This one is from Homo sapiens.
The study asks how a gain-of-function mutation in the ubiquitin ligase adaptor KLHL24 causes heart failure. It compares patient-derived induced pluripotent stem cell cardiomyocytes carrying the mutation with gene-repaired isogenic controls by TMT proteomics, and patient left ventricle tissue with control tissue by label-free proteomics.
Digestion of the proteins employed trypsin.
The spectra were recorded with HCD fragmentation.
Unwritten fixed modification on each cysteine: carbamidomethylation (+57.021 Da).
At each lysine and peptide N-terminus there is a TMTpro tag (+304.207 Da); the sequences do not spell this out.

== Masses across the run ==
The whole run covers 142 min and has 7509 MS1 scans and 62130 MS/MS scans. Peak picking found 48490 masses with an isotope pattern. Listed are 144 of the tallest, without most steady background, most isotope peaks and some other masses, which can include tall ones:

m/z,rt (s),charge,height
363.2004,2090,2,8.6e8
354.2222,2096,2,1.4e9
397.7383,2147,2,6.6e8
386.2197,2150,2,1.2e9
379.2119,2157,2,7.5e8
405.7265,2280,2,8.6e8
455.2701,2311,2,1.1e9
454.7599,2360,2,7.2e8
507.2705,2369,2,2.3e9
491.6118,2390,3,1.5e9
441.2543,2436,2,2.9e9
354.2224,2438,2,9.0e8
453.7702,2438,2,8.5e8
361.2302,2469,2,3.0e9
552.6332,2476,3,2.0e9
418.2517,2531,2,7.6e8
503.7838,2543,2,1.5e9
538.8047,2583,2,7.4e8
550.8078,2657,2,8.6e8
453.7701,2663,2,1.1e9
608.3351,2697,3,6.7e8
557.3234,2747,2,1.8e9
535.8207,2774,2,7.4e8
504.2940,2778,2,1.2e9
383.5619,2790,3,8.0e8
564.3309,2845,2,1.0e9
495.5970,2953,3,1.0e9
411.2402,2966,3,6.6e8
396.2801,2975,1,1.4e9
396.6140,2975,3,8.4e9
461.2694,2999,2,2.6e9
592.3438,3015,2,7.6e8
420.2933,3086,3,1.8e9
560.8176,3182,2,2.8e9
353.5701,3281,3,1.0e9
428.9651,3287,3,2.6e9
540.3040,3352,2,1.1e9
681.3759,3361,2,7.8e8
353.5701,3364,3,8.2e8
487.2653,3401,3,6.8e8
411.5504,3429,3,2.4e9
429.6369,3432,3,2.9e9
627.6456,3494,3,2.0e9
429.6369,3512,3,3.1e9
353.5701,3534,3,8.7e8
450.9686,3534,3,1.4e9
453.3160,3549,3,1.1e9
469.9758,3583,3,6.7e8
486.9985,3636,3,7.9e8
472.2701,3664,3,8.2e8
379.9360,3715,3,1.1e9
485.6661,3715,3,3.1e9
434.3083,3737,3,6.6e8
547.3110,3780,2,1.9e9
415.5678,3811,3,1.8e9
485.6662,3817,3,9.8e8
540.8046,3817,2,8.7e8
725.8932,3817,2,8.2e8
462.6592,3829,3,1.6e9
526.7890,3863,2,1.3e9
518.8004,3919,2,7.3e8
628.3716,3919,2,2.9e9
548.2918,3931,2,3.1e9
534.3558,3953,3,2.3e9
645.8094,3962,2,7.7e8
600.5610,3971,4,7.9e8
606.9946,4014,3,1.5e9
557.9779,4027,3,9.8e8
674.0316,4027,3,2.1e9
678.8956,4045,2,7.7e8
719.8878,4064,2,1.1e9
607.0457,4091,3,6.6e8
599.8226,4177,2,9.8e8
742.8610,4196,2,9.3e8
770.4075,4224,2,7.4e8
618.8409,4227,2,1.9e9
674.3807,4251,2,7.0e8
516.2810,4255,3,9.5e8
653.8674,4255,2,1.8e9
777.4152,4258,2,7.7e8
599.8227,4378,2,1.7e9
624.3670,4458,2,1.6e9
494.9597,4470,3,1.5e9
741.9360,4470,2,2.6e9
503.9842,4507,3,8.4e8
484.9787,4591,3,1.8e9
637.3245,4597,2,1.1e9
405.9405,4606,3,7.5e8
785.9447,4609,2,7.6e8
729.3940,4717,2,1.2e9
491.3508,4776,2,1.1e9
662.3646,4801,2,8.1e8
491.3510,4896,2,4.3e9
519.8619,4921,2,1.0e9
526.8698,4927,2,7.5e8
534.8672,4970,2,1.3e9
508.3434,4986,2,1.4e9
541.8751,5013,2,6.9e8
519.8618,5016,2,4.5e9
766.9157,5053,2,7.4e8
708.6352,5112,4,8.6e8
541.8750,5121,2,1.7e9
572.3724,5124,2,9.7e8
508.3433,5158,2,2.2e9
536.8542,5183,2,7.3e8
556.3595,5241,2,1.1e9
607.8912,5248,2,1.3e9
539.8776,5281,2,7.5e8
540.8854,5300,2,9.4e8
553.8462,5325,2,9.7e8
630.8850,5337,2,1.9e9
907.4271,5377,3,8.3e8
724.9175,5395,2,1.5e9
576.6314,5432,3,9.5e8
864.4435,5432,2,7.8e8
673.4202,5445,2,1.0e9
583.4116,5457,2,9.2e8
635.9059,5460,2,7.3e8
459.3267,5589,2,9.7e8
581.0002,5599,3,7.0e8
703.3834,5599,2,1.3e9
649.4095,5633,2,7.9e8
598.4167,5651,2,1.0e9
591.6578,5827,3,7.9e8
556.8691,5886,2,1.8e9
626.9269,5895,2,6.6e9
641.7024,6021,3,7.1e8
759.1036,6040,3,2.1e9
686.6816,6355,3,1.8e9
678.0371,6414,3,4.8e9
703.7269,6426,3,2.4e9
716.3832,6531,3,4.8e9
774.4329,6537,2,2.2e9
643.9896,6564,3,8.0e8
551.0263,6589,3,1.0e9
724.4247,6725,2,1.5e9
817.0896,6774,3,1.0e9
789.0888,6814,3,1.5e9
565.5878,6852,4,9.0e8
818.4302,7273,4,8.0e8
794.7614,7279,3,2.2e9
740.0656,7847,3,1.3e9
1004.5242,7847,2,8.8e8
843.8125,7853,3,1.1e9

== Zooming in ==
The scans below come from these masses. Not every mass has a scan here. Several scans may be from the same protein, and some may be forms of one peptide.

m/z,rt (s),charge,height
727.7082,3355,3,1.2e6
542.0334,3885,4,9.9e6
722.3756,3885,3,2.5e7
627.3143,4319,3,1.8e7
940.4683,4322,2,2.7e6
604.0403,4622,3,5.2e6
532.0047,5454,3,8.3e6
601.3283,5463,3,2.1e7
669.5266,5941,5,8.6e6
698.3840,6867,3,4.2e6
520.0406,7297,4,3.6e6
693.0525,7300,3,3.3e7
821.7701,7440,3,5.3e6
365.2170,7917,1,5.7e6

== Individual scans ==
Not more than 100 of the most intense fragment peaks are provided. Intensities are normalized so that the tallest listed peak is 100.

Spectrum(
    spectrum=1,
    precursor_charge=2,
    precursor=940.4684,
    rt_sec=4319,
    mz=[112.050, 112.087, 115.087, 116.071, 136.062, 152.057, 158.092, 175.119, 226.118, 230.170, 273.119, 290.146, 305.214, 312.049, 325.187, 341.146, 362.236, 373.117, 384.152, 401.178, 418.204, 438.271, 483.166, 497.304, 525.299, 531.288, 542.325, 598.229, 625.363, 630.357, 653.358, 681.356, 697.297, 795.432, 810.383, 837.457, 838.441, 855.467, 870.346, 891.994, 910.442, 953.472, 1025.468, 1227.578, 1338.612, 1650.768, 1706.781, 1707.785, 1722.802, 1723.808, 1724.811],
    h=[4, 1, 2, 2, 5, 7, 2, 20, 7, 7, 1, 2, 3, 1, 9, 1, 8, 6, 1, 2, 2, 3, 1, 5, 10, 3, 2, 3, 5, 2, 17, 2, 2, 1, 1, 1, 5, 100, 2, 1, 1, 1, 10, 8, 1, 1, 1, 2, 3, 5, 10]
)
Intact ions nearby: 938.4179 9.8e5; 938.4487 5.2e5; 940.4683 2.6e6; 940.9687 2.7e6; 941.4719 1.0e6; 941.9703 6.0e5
Interpreted peaks:
- y1, 175.12
- y2, 290.15
- y3, 418.20
- y4, 531.29
- y5, 630.36
- y7, 855.47
- y10, 1227.58
- b1, 362.24
- b2, 525.30
- b3, 653.36
- b5, 910.44
- b6, 1025.47
- y1-NH3, 158.09
- y2-NH3, 273.12
- y3-NH3, 401.18
- y7-H2O, 837.46
- y7-NH3, 838.44
- y8-NH3, 953.47
- y11-NH3, 1338.61
- a2, 497.30
- a3, 625.36
- internal QP, 226.12
- internal PQV, 325.19
- internal DPQ, 341.15
- internal PCD, 373.12
- internal PQVI, 438.27
- internal PCDPQ, 598.23
- internal PQVIQD, 681.36
- internal PCDPQV, 697.30
- imm(R-NH3), 112.09
- intact tag, 305.21
ID: GYQPCDPQVIQDR - high
Protein: Spectrin beta chain, erythrocytic (SPTB, P11277)

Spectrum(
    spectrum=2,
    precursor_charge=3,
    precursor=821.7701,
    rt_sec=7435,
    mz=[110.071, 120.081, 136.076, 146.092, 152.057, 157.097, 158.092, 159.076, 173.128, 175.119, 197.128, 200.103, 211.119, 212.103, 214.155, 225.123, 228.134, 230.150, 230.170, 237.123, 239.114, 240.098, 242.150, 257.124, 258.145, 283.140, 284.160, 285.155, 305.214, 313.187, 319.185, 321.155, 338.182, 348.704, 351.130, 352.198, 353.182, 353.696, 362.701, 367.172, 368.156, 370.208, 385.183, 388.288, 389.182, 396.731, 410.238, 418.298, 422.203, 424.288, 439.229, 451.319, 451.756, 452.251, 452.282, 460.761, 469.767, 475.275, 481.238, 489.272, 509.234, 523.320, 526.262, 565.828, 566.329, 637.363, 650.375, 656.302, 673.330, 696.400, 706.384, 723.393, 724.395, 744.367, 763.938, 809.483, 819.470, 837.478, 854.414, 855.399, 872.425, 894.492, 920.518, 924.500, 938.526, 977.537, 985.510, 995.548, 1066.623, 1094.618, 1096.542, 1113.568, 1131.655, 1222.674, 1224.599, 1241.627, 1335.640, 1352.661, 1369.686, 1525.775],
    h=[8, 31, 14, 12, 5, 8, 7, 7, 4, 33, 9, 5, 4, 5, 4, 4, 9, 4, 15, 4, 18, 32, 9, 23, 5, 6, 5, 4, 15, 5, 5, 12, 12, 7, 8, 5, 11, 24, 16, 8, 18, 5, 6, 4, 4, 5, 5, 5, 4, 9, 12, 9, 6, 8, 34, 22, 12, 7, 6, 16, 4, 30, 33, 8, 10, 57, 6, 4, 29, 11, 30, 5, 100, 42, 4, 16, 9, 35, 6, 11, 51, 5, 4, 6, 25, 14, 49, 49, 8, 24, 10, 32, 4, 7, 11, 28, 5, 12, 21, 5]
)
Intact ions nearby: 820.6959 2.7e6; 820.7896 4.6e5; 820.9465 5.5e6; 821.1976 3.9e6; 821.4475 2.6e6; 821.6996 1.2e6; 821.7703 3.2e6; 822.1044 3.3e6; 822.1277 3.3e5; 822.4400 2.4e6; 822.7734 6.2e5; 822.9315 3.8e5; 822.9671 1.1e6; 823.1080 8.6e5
Interpreted peaks:
- y1, 175.12
- y2, 338.18
- y3, 439.23
- y4, 526.26
- y5, 673.33
- y6, 744.37
- y7, 872.43
- y8, 985.51
- y9, 1113.57
- y10, 1241.63
- y11, 1369.69
- y13, 1525.78
- b1, 452.28
- b2, 523.32
- b3, 637.36
- b4, 724.40
- b5, 837.48
- b6, 938.53
- b7, 995.55
- b8, 1094.62
- b9, 1222.67
- y1-NH3, 158.09
- y2-NH3, 321.16
- y3-NH3, 422.20
- y4-NH3, 509.23
- y5-NH3, 656.30
- y7-H2O, 854.41
- y7-NH3, 855.40
- y9-NH3, 1096.54
- y10-NH3, 1224.60
- y11-NH3, 1352.66
- b4-H2O, 706.38
- b5-H2O, 819.47
- b6-H2O, 920.52
- b7-H2O, 977.54
- a1, 424.29
- a4, 696.40
- a5, 809.48
- a8, 1066.62
- internal GV, 157.10
- internal TG, 159.08
- internal QA, 200.10
- internal QL-CO, 214.16
- internal VQ, 228.13
- internal QL, 242.15
- internal QQ, 257.12
- internal TGV, 258.15
- internal GVQ, 285.16
- internal LQA, 313.19
- internal QQL, 370.21
- internal QQQ, 385.18
- imm(F), 120.08
- imm(Y), 136.08
- intact tag, 305.21
ID: FANSLTGVQQQLQAFSTYR - high
Protein: Spectrin beta chain, erythrocytic (SPTB, P11277)

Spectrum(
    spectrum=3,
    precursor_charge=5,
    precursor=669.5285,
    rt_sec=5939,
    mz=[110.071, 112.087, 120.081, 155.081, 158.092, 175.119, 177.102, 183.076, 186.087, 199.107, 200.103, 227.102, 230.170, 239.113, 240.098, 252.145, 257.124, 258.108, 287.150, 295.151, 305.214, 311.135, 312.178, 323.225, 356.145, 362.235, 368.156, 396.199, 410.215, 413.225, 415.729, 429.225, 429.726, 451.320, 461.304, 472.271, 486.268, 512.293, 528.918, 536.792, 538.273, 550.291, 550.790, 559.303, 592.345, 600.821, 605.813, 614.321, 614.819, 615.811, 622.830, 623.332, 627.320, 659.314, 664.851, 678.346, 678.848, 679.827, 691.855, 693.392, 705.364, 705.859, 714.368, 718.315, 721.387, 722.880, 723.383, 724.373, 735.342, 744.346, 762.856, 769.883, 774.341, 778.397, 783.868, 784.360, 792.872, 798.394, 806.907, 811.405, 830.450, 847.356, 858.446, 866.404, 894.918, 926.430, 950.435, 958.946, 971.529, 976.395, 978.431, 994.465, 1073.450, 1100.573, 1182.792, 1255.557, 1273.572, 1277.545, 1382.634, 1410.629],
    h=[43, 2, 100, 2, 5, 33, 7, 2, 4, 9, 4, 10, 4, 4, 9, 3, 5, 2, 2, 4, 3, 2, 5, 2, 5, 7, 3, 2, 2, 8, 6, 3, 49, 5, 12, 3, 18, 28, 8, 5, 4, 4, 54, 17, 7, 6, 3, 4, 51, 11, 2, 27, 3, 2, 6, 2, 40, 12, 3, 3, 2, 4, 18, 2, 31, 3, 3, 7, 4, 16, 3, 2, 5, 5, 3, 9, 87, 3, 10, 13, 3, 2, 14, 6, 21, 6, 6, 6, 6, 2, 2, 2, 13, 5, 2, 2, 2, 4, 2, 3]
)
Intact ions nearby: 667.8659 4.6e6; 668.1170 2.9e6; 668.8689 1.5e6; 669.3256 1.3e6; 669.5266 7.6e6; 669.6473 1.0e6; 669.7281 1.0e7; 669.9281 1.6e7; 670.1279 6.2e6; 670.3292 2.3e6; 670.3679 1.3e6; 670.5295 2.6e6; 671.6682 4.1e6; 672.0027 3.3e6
Interpreted peaks:
- y1, 175.12
- y2, 312.18
- y3, 413.23
- y4, 512.29
- y5, 627.32
- y6, 724.37
- y7, 811.41
- y8, 926.43
- y11++, 679.83
- y12++, 744.35
- y13++, 792.87
- y13+++, 528.92
- y14++, 866.40
- y15++, 894.92
- y16++, 958.95
- y17++, 994.47
- b1, 362.24
- b2, 461.30
- b3, 592.35
- b4, 721.39
- b5, 858.45
- b5++, 429.73
- b6, 971.53
- b6++, 486.27
- b7, 1100.57
- b7++, 550.79
- b8++, 614.82
- b9++, 678.85
- b10++, 714.37
- b11++, 778.40
- b12++, 806.91
- y1-NH3, 158.09
- y2-NH3, 295.15
- y3-NH3, 396.20
- y12-H2O++, 735.34
- y13-H2O++, 783.87
- y13-NH3++, 784.36
- y16-NH3++, 950.44
- b8-H2O++, 605.81
- b10-H2O++, 705.36
- b10-NH3++, 705.86
- b11-NH3++, 769.88
- b12-NH3++, 798.39
- a4, 693.39
- a5, 830.45
- internal QG, 186.09
- internal PE-CO, 199.11
- internal QA, 200.10
- internal PE, 227.10
- internal TH, 239.11
- internal EQ-H2O, 240.10
- internal QQ, 257.12
- internal EQ, 258.11
- internal PEE, 356.15
- internal PEEFR, 659.31
- internal PEEFRD, 774.34
- imm(H), 110.07
- imm(R-NH3), 112.09
- imm(F), 120.08
- intact tag, 305.21
ID: GVMEHLEQQAQGFPEEFRDSPDVTHR - high
Protein: Spectrin beta chain, erythrocytic (SPTB, P11277)

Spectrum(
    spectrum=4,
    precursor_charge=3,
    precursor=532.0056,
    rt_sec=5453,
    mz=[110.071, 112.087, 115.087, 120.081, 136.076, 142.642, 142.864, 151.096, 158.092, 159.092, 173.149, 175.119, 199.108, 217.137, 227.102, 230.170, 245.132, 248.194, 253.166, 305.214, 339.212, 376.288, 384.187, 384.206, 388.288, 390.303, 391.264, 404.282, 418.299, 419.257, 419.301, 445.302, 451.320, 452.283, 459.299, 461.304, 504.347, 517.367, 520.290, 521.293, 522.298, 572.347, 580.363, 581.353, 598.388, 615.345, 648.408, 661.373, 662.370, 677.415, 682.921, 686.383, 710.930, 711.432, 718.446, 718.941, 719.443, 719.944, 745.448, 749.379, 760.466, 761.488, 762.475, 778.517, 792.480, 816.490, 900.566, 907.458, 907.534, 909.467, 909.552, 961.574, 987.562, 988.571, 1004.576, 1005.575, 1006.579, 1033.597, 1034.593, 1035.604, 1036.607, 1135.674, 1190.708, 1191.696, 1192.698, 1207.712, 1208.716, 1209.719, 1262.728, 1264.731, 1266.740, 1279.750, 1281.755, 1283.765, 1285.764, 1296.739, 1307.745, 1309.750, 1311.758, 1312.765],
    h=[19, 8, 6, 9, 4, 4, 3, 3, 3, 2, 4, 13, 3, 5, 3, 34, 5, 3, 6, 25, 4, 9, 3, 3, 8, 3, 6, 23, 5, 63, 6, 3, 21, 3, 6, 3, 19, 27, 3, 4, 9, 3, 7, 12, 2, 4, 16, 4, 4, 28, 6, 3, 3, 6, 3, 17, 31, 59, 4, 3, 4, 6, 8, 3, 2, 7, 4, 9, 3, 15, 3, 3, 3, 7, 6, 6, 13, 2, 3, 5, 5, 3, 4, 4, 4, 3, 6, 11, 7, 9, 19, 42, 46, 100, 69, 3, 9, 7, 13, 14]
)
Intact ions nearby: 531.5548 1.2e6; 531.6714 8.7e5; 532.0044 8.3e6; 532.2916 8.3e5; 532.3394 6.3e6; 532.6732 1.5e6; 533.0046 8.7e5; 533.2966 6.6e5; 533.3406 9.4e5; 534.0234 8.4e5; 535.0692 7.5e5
Interpreted peaks:
- y1, 451.32
- y2, 580.36
- y3, 677.42
- y3++, 339.21
- b1, 404.28
- b2, 517.37
- b3, 648.41
- b4, 761.49
- b5++, 459.30
- b7++, 572.35
- y4-NH3, 816.49
- b5-NH3, 900.57
- a1, 376.29
- imm(R-NH3), 112.09
- intact tag, 305.21
ID: VLMLRPEK - fairly high
Protein: General transcription factor 3C polypeptide 5 (GTF3C5, Q9Y5Q8)

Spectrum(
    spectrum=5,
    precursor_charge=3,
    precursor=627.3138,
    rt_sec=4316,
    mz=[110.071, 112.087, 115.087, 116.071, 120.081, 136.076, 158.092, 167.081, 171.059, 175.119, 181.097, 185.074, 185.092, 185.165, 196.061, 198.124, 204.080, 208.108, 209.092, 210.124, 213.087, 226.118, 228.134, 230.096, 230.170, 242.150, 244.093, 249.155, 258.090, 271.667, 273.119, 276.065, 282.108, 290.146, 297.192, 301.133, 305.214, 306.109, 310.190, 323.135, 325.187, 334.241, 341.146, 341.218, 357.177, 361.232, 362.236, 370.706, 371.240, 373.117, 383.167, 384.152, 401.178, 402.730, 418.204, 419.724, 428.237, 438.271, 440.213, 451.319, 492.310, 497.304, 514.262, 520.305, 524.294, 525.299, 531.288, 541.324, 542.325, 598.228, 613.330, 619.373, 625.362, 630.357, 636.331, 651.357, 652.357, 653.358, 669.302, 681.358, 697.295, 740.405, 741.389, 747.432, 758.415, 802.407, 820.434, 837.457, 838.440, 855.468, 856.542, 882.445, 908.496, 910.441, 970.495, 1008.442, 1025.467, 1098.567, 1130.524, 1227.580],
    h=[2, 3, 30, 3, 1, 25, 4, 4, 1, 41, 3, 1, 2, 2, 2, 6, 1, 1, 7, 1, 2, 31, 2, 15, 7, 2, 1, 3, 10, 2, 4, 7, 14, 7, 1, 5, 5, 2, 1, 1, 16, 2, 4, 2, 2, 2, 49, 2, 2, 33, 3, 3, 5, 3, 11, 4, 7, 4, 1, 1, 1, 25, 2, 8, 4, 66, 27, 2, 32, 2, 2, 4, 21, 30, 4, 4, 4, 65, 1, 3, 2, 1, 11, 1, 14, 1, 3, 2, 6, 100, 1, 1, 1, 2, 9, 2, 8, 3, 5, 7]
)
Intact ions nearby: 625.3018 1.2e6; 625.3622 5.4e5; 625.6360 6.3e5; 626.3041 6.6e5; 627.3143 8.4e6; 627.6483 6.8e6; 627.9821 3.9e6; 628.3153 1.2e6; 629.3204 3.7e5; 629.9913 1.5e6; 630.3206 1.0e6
Same neutral mass as scan 1, in a different charge state and at about the same time. Shared peaks include scan 1's b6, y1, y2, y3, y4, y5, y7 and y10.
Interpreted peaks:
- y1, 175.12
- y2, 290.15
- y3, 418.20
- y4, 531.29
- y5, 630.36
- y6, 758.42
- y7, 855.47
- y7++, 428.24
- y8, 970.50
- y9, 1130.52
- y10, 1227.58
- b1, 362.24
- b2, 525.30
- b3, 653.36
- b5, 910.44
- b6, 1025.47
- y1-NH3, 158.09
- y2-NH3, 273.12
- y3-NH3, 401.18
- y4-NH3, 514.26
- y5-NH3, 613.33
- y6-H2O, 740.41
- y6-NH3, 741.39
- y6-H2O++, 370.71
- y7-H2O, 837.46
- y7-NH3, 838.44
- y7-NH3++, 419.72
- b3-NH3, 636.33
- b6-NH3, 1008.44
- a1, 334.24
- a2, 497.30
- a3, 625.36
- a5, 882.45
- internal DP-CO, 185.09
- internal QP-CO, 198.12
- internal DP, 213.09
- internal QP, 226.12
- internal QV, 228.13
- internal PC-CO, 230.10
- internal IQ, 242.15
- internal QD, 244.09
- internal PC, 258.09
- internal CD, 276.07
- internal PQV, 325.19
- internal DPQ, 341.15
- internal QVI, 341.22
- internal IQD, 357.18
- internal PCD, 373.12
- internal PQVI, 438.27
- internal DPQV, 440.21
- internal PCDPQ, 598.23
- internal PQVIQD, 681.36
- internal PCDPQV, 697.30
- imm(R-NH3), 112.09
- imm(Y), 136.08
- intact tag, 305.21
ID: GYQPCDPQVIQDR - high
Protein: Spectrin beta chain, erythrocytic (SPTB, P11277)

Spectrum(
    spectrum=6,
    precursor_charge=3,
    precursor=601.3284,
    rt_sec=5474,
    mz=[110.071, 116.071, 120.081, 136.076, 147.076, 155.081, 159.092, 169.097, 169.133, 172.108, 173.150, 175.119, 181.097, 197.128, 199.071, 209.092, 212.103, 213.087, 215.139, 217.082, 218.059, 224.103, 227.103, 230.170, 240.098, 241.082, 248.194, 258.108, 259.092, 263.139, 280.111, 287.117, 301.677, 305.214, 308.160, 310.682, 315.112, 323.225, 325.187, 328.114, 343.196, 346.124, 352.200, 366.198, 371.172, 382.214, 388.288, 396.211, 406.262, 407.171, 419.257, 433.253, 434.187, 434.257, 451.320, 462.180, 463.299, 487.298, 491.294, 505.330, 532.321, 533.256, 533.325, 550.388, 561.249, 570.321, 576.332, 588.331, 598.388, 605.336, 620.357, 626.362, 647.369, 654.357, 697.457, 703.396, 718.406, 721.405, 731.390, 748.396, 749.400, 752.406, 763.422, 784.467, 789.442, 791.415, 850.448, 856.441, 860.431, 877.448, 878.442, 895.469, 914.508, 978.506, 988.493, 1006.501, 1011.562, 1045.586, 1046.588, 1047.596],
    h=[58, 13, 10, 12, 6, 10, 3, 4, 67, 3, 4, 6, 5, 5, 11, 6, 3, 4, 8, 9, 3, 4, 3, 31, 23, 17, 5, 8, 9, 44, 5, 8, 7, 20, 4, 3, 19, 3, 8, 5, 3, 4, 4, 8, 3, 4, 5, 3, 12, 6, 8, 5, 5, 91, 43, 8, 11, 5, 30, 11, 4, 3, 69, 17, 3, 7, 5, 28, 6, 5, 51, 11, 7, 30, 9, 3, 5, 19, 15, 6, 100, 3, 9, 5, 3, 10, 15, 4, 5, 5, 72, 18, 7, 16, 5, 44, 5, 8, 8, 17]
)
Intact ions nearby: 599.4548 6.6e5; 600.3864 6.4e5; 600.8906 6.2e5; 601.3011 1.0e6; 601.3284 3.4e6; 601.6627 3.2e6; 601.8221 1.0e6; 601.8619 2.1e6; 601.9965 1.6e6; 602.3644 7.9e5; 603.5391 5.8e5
Interpreted peaks:
- y1, 451.32
- y2, 550.39
- y3, 697.46
- y5, 914.51
- y6, 1011.56
- b1, 491.29
- b2, 654.36
- b3, 791.42
- b3++, 396.21
- a1, 463.30
- a2, 626.36
- a3, 763.42
- imm(H), 110.07
- imm(F), 120.08
- imm(Y), 136.08
- imm(W), 159.09
- intact tag, 305.21
ID: WYHPGCFVK - high
Protein: Poly [ADP-ribose] polymerase 1 (PARP1, P09874)

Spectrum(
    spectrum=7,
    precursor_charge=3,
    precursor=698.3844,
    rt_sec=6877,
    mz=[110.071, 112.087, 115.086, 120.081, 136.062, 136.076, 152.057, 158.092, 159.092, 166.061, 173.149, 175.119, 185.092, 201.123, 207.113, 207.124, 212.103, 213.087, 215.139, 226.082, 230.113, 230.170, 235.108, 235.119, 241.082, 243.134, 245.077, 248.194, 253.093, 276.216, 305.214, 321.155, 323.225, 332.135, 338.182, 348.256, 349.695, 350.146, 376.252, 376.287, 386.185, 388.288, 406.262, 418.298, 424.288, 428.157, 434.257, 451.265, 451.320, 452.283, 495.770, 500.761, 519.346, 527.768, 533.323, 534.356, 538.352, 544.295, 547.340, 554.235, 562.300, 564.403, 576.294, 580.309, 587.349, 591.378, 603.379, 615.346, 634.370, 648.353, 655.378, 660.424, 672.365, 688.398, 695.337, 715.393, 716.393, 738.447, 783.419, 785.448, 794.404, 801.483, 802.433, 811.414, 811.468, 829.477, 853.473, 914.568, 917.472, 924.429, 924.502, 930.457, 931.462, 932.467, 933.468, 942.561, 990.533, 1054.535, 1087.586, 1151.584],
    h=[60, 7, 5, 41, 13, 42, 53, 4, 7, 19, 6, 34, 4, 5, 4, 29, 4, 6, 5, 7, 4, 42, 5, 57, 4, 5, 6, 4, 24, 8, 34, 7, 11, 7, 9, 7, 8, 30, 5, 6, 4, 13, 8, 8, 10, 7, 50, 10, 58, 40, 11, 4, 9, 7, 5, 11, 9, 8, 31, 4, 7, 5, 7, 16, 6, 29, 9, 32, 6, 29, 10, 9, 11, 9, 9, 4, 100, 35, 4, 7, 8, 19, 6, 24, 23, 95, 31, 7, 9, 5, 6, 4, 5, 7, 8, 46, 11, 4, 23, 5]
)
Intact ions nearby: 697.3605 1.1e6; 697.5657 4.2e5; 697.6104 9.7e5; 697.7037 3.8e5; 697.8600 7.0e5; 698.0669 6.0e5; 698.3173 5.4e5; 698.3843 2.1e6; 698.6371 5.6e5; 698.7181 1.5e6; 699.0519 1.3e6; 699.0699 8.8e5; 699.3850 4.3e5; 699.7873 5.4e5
Interpreted peaks:
- y1, 451.32
- y3, 655.38
- y5, 917.47
- y6, 1054.54
- y6++, 527.77
- y7, 1151.58
- y7++, 576.29
- b1, 452.28
- b2, 615.35
- b3, 716.39
- b4, 829.48
- b5, 942.56
- y2-CH4SO, 534.36
- y3-CH4SO, 591.38
- y4-CH4SO, 738.45
- y5-CH4SO, 853.47
- y6-CH4SO, 990.53
- y6-CH4SO++, 495.77
- y7-CH4SO, 1087.59
- y7-CH4SO++, 544.30
- b4-H2O, 811.47
- a1, 424.29
- a2, 587.35
- a3, 688.40
- a4, 801.48
- a5, 914.57
- internal PHD, 350.15
- internal PHDFG, 554.24
- imm(H), 110.07
- imm(F), 120.08
- imm(Y), 136.08
- intact tag, 305.21
ID: FYTLIPHDFGM(ox)K - high
Protein: Poly [ADP-ribose] polymerase 1 (PARP1, P09874)

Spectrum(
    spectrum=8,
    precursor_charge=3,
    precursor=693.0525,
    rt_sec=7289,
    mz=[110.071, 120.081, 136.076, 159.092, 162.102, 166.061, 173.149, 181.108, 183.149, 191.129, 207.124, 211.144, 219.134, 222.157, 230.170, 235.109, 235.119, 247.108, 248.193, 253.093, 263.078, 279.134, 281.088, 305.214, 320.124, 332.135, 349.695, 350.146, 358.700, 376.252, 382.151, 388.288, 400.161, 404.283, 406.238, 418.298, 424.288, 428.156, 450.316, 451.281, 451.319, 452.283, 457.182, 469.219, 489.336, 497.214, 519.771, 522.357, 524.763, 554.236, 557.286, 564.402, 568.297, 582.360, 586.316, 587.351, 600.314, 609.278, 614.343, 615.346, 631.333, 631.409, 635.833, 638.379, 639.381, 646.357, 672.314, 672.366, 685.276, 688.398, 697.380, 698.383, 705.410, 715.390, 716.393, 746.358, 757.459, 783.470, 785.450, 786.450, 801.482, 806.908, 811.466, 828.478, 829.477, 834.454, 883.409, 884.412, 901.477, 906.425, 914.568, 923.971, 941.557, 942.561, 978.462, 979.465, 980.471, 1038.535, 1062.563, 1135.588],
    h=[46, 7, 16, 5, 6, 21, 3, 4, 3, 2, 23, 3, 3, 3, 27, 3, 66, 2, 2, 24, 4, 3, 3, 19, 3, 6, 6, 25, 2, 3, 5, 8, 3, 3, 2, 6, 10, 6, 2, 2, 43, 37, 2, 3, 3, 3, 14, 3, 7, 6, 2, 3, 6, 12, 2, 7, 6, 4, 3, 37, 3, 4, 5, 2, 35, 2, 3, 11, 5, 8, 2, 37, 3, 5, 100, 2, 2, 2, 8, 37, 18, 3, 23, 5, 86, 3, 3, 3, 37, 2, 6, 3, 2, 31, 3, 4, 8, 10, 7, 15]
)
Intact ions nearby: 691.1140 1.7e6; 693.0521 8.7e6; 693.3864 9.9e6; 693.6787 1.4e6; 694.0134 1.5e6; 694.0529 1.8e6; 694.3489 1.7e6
Relative to scan 7, this peptide measures about 16.00 Da lighter. Shared peaks include scan 7's b1, b2, b3, b4, b5 and y1. Moved by the same mass, divided by the ion's charge: that scan's y3 to 639.38, y5 to 901.48, y6 to 1038.54, y6++ to 519.77, y7 to 1135.59.
Interpreted peaks:
- y1, 451.32
- y2, 582.36
- y3, 639.38
- y4, 786.45
- y5, 901.48
- y6, 1038.54
- y6++, 519.77
- y7, 1135.59
- y7++, 568.30
- b1, 452.28
- b2, 615.35
- b3, 716.39
- b4, 829.48
- b5, 942.56
- b8++, 646.36
- b3-H2O, 698.38
- b4-H2O, 811.47
- a1, 424.29
- a2, 587.35
- a3, 688.40
- a4, 801.48
- a5, 914.57
- internal IP-CO, 183.15
- internal PH-CO, 207.12
- internal IP, 211.14
- internal PH, 235.12
- internal HD, 253.09
- internal DFG, 320.12
- internal PHD, 350.15
- internal HDF, 400.16
- internal HDFG, 457.18
- internal PHDF, 497.21
- internal PHDFG, 554.24
- internal PHDFGM, 685.28
- imm(H), 110.07
- imm(F), 120.08
- imm(Y), 136.08
- intact tag, 305.21
ID: FYTLIPHDFGMK - high
Protein: Poly [ADP-ribose] polymerase 1 (PARP1, P09874)

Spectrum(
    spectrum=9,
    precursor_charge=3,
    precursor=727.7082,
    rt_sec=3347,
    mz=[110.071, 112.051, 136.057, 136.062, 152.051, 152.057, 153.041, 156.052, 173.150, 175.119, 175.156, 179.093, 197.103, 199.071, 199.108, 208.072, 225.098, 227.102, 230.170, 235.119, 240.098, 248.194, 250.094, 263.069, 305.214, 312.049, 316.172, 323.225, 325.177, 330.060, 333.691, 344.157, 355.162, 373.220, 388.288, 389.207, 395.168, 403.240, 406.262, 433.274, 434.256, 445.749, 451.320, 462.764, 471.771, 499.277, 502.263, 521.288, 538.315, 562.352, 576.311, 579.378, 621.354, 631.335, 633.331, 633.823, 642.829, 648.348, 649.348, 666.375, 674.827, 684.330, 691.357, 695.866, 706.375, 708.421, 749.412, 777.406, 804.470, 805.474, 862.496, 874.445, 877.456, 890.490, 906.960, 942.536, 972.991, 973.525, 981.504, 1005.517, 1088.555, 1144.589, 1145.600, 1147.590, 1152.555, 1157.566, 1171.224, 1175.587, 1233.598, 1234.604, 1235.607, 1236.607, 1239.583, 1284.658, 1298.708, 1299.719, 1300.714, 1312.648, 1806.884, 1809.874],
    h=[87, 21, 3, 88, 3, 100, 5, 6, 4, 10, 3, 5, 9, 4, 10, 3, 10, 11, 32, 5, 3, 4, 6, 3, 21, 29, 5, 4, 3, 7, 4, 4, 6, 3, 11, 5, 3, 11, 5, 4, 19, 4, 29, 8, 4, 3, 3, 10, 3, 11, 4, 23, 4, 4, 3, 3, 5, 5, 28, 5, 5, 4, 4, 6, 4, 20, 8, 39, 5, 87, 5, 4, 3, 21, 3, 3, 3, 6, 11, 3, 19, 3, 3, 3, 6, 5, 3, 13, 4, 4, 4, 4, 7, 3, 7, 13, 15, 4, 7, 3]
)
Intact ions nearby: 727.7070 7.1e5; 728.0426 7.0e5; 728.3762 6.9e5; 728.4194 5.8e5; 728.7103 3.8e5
Interpreted peaks:
- y1, 451.32
- y2, 579.38
- y3, 708.42
- y4, 805.47
- y4++, 403.24
- y5, 942.54
- y5++, 471.77
- y7, 1144.59
- b1, 434.26
- b2, 521.29
- b3, 649.35
- b4, 777.41
- b5, 890.49
- b7, 1152.56
- b8, 1239.58
- y2-NH3, 562.35
- y5-H2O++, 462.76
- b3-H2O, 631.34
- b6-CH4SO, 973.53
- b7-CH4SO, 1088.56
- b8-CH4SO, 1175.59
- b9-CH4SO, 1312.65
- a1, 406.26
- a3, 621.35
- a4, 749.41
- a5, 862.50
- prec-CH4SO+++, 706.38
- internal SQQ, 344.16
- internal PEQ, 355.16
- imm(H), 110.07
- intact tag, 305.21
- y7 isotope, 1145.60
ID: ESQQLM(ox)DSHPEQK - high
Protein: Spectrin beta chain, erythrocytic (SPTB, P11277)

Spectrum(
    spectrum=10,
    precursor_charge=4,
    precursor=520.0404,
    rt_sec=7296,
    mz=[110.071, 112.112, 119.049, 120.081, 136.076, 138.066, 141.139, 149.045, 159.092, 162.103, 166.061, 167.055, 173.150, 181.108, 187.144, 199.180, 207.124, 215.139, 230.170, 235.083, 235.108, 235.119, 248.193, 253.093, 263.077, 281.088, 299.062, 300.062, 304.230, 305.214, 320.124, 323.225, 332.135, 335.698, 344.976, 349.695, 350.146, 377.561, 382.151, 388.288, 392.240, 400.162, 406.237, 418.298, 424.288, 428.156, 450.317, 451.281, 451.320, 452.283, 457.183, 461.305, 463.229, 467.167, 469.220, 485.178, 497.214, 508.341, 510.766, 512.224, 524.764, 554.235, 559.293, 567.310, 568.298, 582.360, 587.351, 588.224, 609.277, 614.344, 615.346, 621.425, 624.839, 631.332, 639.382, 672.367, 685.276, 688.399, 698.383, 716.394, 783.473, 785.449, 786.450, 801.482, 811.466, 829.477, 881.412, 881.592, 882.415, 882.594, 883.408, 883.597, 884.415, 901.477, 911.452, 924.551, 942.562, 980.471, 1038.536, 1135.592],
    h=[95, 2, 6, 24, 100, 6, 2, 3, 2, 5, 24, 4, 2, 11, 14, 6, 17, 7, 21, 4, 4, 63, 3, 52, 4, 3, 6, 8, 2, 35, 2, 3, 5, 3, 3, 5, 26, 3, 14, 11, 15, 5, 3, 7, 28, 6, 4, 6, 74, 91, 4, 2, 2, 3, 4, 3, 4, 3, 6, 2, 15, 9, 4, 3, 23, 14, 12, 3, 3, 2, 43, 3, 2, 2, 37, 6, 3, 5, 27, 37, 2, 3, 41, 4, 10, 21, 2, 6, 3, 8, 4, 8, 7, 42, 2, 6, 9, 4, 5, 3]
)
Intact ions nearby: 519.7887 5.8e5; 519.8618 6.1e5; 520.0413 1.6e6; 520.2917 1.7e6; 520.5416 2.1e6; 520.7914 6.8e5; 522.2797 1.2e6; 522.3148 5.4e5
Same neutral mass as scan 8, in a different charge state and at about the same time. Shared peaks include that scan's y1, y2, y3, y4, y5, y6, y7 and y7++.
Interpreted peaks:
- y1, 451.32
- y2, 582.36
- y3, 639.38
- y4, 786.45
- y5, 901.48
- y6, 1038.54
- y7, 1135.59
- y7++, 568.30
- y8++, 624.84
- b1, 452.28
- b2, 615.35
- b3, 716.39
- b4, 829.48
- b5, 942.56
- y6-H2O++, 510.77
- y7-H2O++, 559.29
- b3-H2O, 698.38
- b4-H2O, 811.47
- b5-H2O, 924.55
- a1, 424.29
- a2, 587.35
- a3, 688.40
- a4, 801.48
- internal TL-CO, 187.14
- internal PH-CO, 207.12
- internal TL, 215.14
- internal PH, 235.12
- internal HD, 253.09
- internal DFG, 320.12
- internal PHD, 350.15
- internal HDF, 400.16
- internal HDFG, 457.18
- internal IPHD, 463.23
- internal PHDF, 497.21
- internal PHDFG, 554.24
- internal PHDFGM, 685.28
- imm(H), 110.07
- imm(F), 120.08
- imm(Y), 136.08
- intact tag, 305.21
ID: FYTLIPHDFGMK - high
Protein: Poly [ADP-ribose] polymerase 1 (PARP1, P09874)

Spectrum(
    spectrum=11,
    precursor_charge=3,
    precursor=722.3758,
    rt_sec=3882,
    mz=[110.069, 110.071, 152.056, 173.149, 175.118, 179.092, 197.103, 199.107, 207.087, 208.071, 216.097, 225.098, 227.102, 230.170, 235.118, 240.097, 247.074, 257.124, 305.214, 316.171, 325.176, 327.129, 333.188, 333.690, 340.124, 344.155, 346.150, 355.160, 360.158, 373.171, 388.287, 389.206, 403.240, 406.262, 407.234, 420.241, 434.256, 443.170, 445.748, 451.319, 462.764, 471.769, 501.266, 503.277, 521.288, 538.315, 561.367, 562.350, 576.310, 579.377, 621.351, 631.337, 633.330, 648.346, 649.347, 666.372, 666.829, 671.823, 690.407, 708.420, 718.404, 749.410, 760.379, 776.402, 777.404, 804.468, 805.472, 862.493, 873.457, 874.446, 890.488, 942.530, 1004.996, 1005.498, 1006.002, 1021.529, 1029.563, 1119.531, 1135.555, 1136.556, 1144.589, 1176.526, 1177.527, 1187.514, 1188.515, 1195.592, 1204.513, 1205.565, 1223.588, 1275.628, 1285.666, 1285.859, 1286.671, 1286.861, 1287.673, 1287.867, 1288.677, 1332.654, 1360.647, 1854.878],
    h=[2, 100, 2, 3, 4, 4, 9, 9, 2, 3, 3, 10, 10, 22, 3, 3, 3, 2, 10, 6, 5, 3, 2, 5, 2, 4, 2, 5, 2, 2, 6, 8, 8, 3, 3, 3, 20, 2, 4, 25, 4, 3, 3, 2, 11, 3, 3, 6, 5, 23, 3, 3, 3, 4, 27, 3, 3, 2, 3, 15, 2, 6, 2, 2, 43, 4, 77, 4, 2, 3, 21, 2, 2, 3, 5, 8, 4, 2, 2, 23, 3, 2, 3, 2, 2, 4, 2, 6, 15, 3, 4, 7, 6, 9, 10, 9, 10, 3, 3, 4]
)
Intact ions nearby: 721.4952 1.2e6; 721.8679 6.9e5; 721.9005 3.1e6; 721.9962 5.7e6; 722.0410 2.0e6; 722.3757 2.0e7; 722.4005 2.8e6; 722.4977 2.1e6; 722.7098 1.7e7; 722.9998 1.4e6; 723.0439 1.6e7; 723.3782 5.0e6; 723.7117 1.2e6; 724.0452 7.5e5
Against scan 9, this peptide measures about 16.00 Da lighter. Recurring here: that scan's y1, y2, y3, y4, y4++, y5, y5++ and y7. Shifted by that mass: that scan's b7 to 1136.56, b8 to 1223.59.
Interpreted peaks:
- y1, 451.32
- y2, 579.38
- y3, 708.42
- y4, 805.47
- y4++, 403.24
- y5, 942.53
- y5++, 471.77
- y6, 1029.56
- y7, 1144.59
- y8, 1275.63
- b1, 434.26
- b2, 521.29
- b3, 649.35
- b4, 777.40
- b5, 890.49
- b6, 1021.53
- b7, 1136.56
- b8, 1223.59
- b9, 1360.65
- y2-H2O, 561.37
- y2-NH3, 562.35
- y3-H2O, 690.41
- y5-H2O++, 462.76
- b2-H2O, 503.28
- b3-H2O, 631.34
- b4-NH3, 760.38
- b5-NH3, 873.46
- b7-NH3, 1119.53
- b9-H2O++, 671.82
- a1, 406.26
- a3, 621.35
- a4, 749.41
- a5, 862.49
- a8, 1195.59
- a9, 1332.65
- internal SH-CO, 197.10
- internal PE-CO, 199.11
- internal SH-H2O, 207.09
- internal SQ, 216.10
- internal SH, 225.10
- internal PE, 227.10
- internal HP, 235.12
- internal MD, 247.07
- internal QQ, 257.12
- internal DSH, 340.12
- internal SQQ, 344.16
- internal PEQ, 355.16
- internal LMD, 360.16
- imm(H), 110.07
- intact tag, 305.21
ID: ESQQLMDSHPEQK - high
Protein: Spectrin beta chain, erythrocytic (SPTB, P11277)

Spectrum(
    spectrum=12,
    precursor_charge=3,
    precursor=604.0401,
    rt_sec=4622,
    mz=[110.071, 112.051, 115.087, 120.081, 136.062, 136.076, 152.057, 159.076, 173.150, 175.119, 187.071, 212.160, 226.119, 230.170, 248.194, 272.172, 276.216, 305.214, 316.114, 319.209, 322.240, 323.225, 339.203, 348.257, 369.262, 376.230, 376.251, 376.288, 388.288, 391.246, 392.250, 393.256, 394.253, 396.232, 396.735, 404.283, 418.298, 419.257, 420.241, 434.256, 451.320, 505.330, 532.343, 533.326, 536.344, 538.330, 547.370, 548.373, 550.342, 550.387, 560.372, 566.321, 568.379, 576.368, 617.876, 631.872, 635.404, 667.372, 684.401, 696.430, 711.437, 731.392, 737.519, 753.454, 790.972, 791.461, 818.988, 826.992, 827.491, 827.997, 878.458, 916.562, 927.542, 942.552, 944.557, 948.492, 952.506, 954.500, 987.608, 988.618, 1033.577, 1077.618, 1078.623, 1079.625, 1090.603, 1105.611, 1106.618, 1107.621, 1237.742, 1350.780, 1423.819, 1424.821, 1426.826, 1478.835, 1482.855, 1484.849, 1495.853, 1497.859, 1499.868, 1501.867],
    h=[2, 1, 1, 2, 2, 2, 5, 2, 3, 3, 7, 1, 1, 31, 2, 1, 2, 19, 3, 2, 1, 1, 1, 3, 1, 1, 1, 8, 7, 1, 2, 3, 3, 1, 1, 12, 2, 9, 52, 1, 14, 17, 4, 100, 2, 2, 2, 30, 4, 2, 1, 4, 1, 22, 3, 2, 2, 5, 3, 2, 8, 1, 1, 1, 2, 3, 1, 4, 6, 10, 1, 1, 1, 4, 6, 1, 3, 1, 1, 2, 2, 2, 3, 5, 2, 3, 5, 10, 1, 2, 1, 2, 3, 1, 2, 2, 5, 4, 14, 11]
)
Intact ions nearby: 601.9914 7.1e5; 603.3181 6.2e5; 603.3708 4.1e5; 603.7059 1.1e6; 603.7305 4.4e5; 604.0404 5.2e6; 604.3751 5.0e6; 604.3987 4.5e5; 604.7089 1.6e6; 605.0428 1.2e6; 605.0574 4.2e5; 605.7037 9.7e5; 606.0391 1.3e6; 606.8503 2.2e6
Interpreted peaks:
- y1, 451.32
- y2, 548.37
- y3, 711.44
- y6++, 696.43
- b1, 419.26
- b2, 566.32
- b3, 667.37
- b4++, 550.34
- b5++, 631.87
- a2, 538.33
- imm(F), 120.08
- imm(Y), 136.08
- intact tag, 305.21
ID: NFTKYPK - fairly high
Protein: Poly [ADP-ribose] polymerase 1 (PARP1, P09874)

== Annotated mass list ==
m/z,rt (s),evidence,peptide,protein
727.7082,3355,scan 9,ESQQLM(ox)DSHPEQK,SPTB
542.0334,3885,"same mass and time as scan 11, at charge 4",ESQQLMDSHPEQK,SPTB
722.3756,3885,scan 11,ESQQLMDSHPEQK,SPTB
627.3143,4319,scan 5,GYQPCDPQVIQDR,SPTB
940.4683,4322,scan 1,GYQPCDPQVIQDR,SPTB
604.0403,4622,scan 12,NFTKYPK,PARP1
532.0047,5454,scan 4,VLMLRPEK,GTF3C5
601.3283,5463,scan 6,WYHPGCFVK,PARP1
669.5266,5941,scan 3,GVMEHLEQQAQGFPEEFRDSPDVTHR,SPTB
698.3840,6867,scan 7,FYTLIPHDFGM(ox)K,PARP1
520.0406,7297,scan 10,FYTLIPHDFGMK,PARP1
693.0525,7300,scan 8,FYTLIPHDFGMK,PARP1
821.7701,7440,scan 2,FANSLTGVQQQLQAFSTYR,SPTB
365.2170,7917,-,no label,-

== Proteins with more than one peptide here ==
- Scans 1, 2, 3, 5, 9 and 11: 4 peptides of Spectrin beta chain, erythrocytic (SPTB, P11277). These scans cover residues 330-348, 599-611, 797-822 and 1017-1029 of its 2137 residues.
- Scans 6, 7, 8, 10 and 12: 3 peptides of Poly [ADP-ribose] polymerase 1 (PARP1, P09874). These scans cover residues 157-165, 630-636 and 736-747 of its 1014 residues.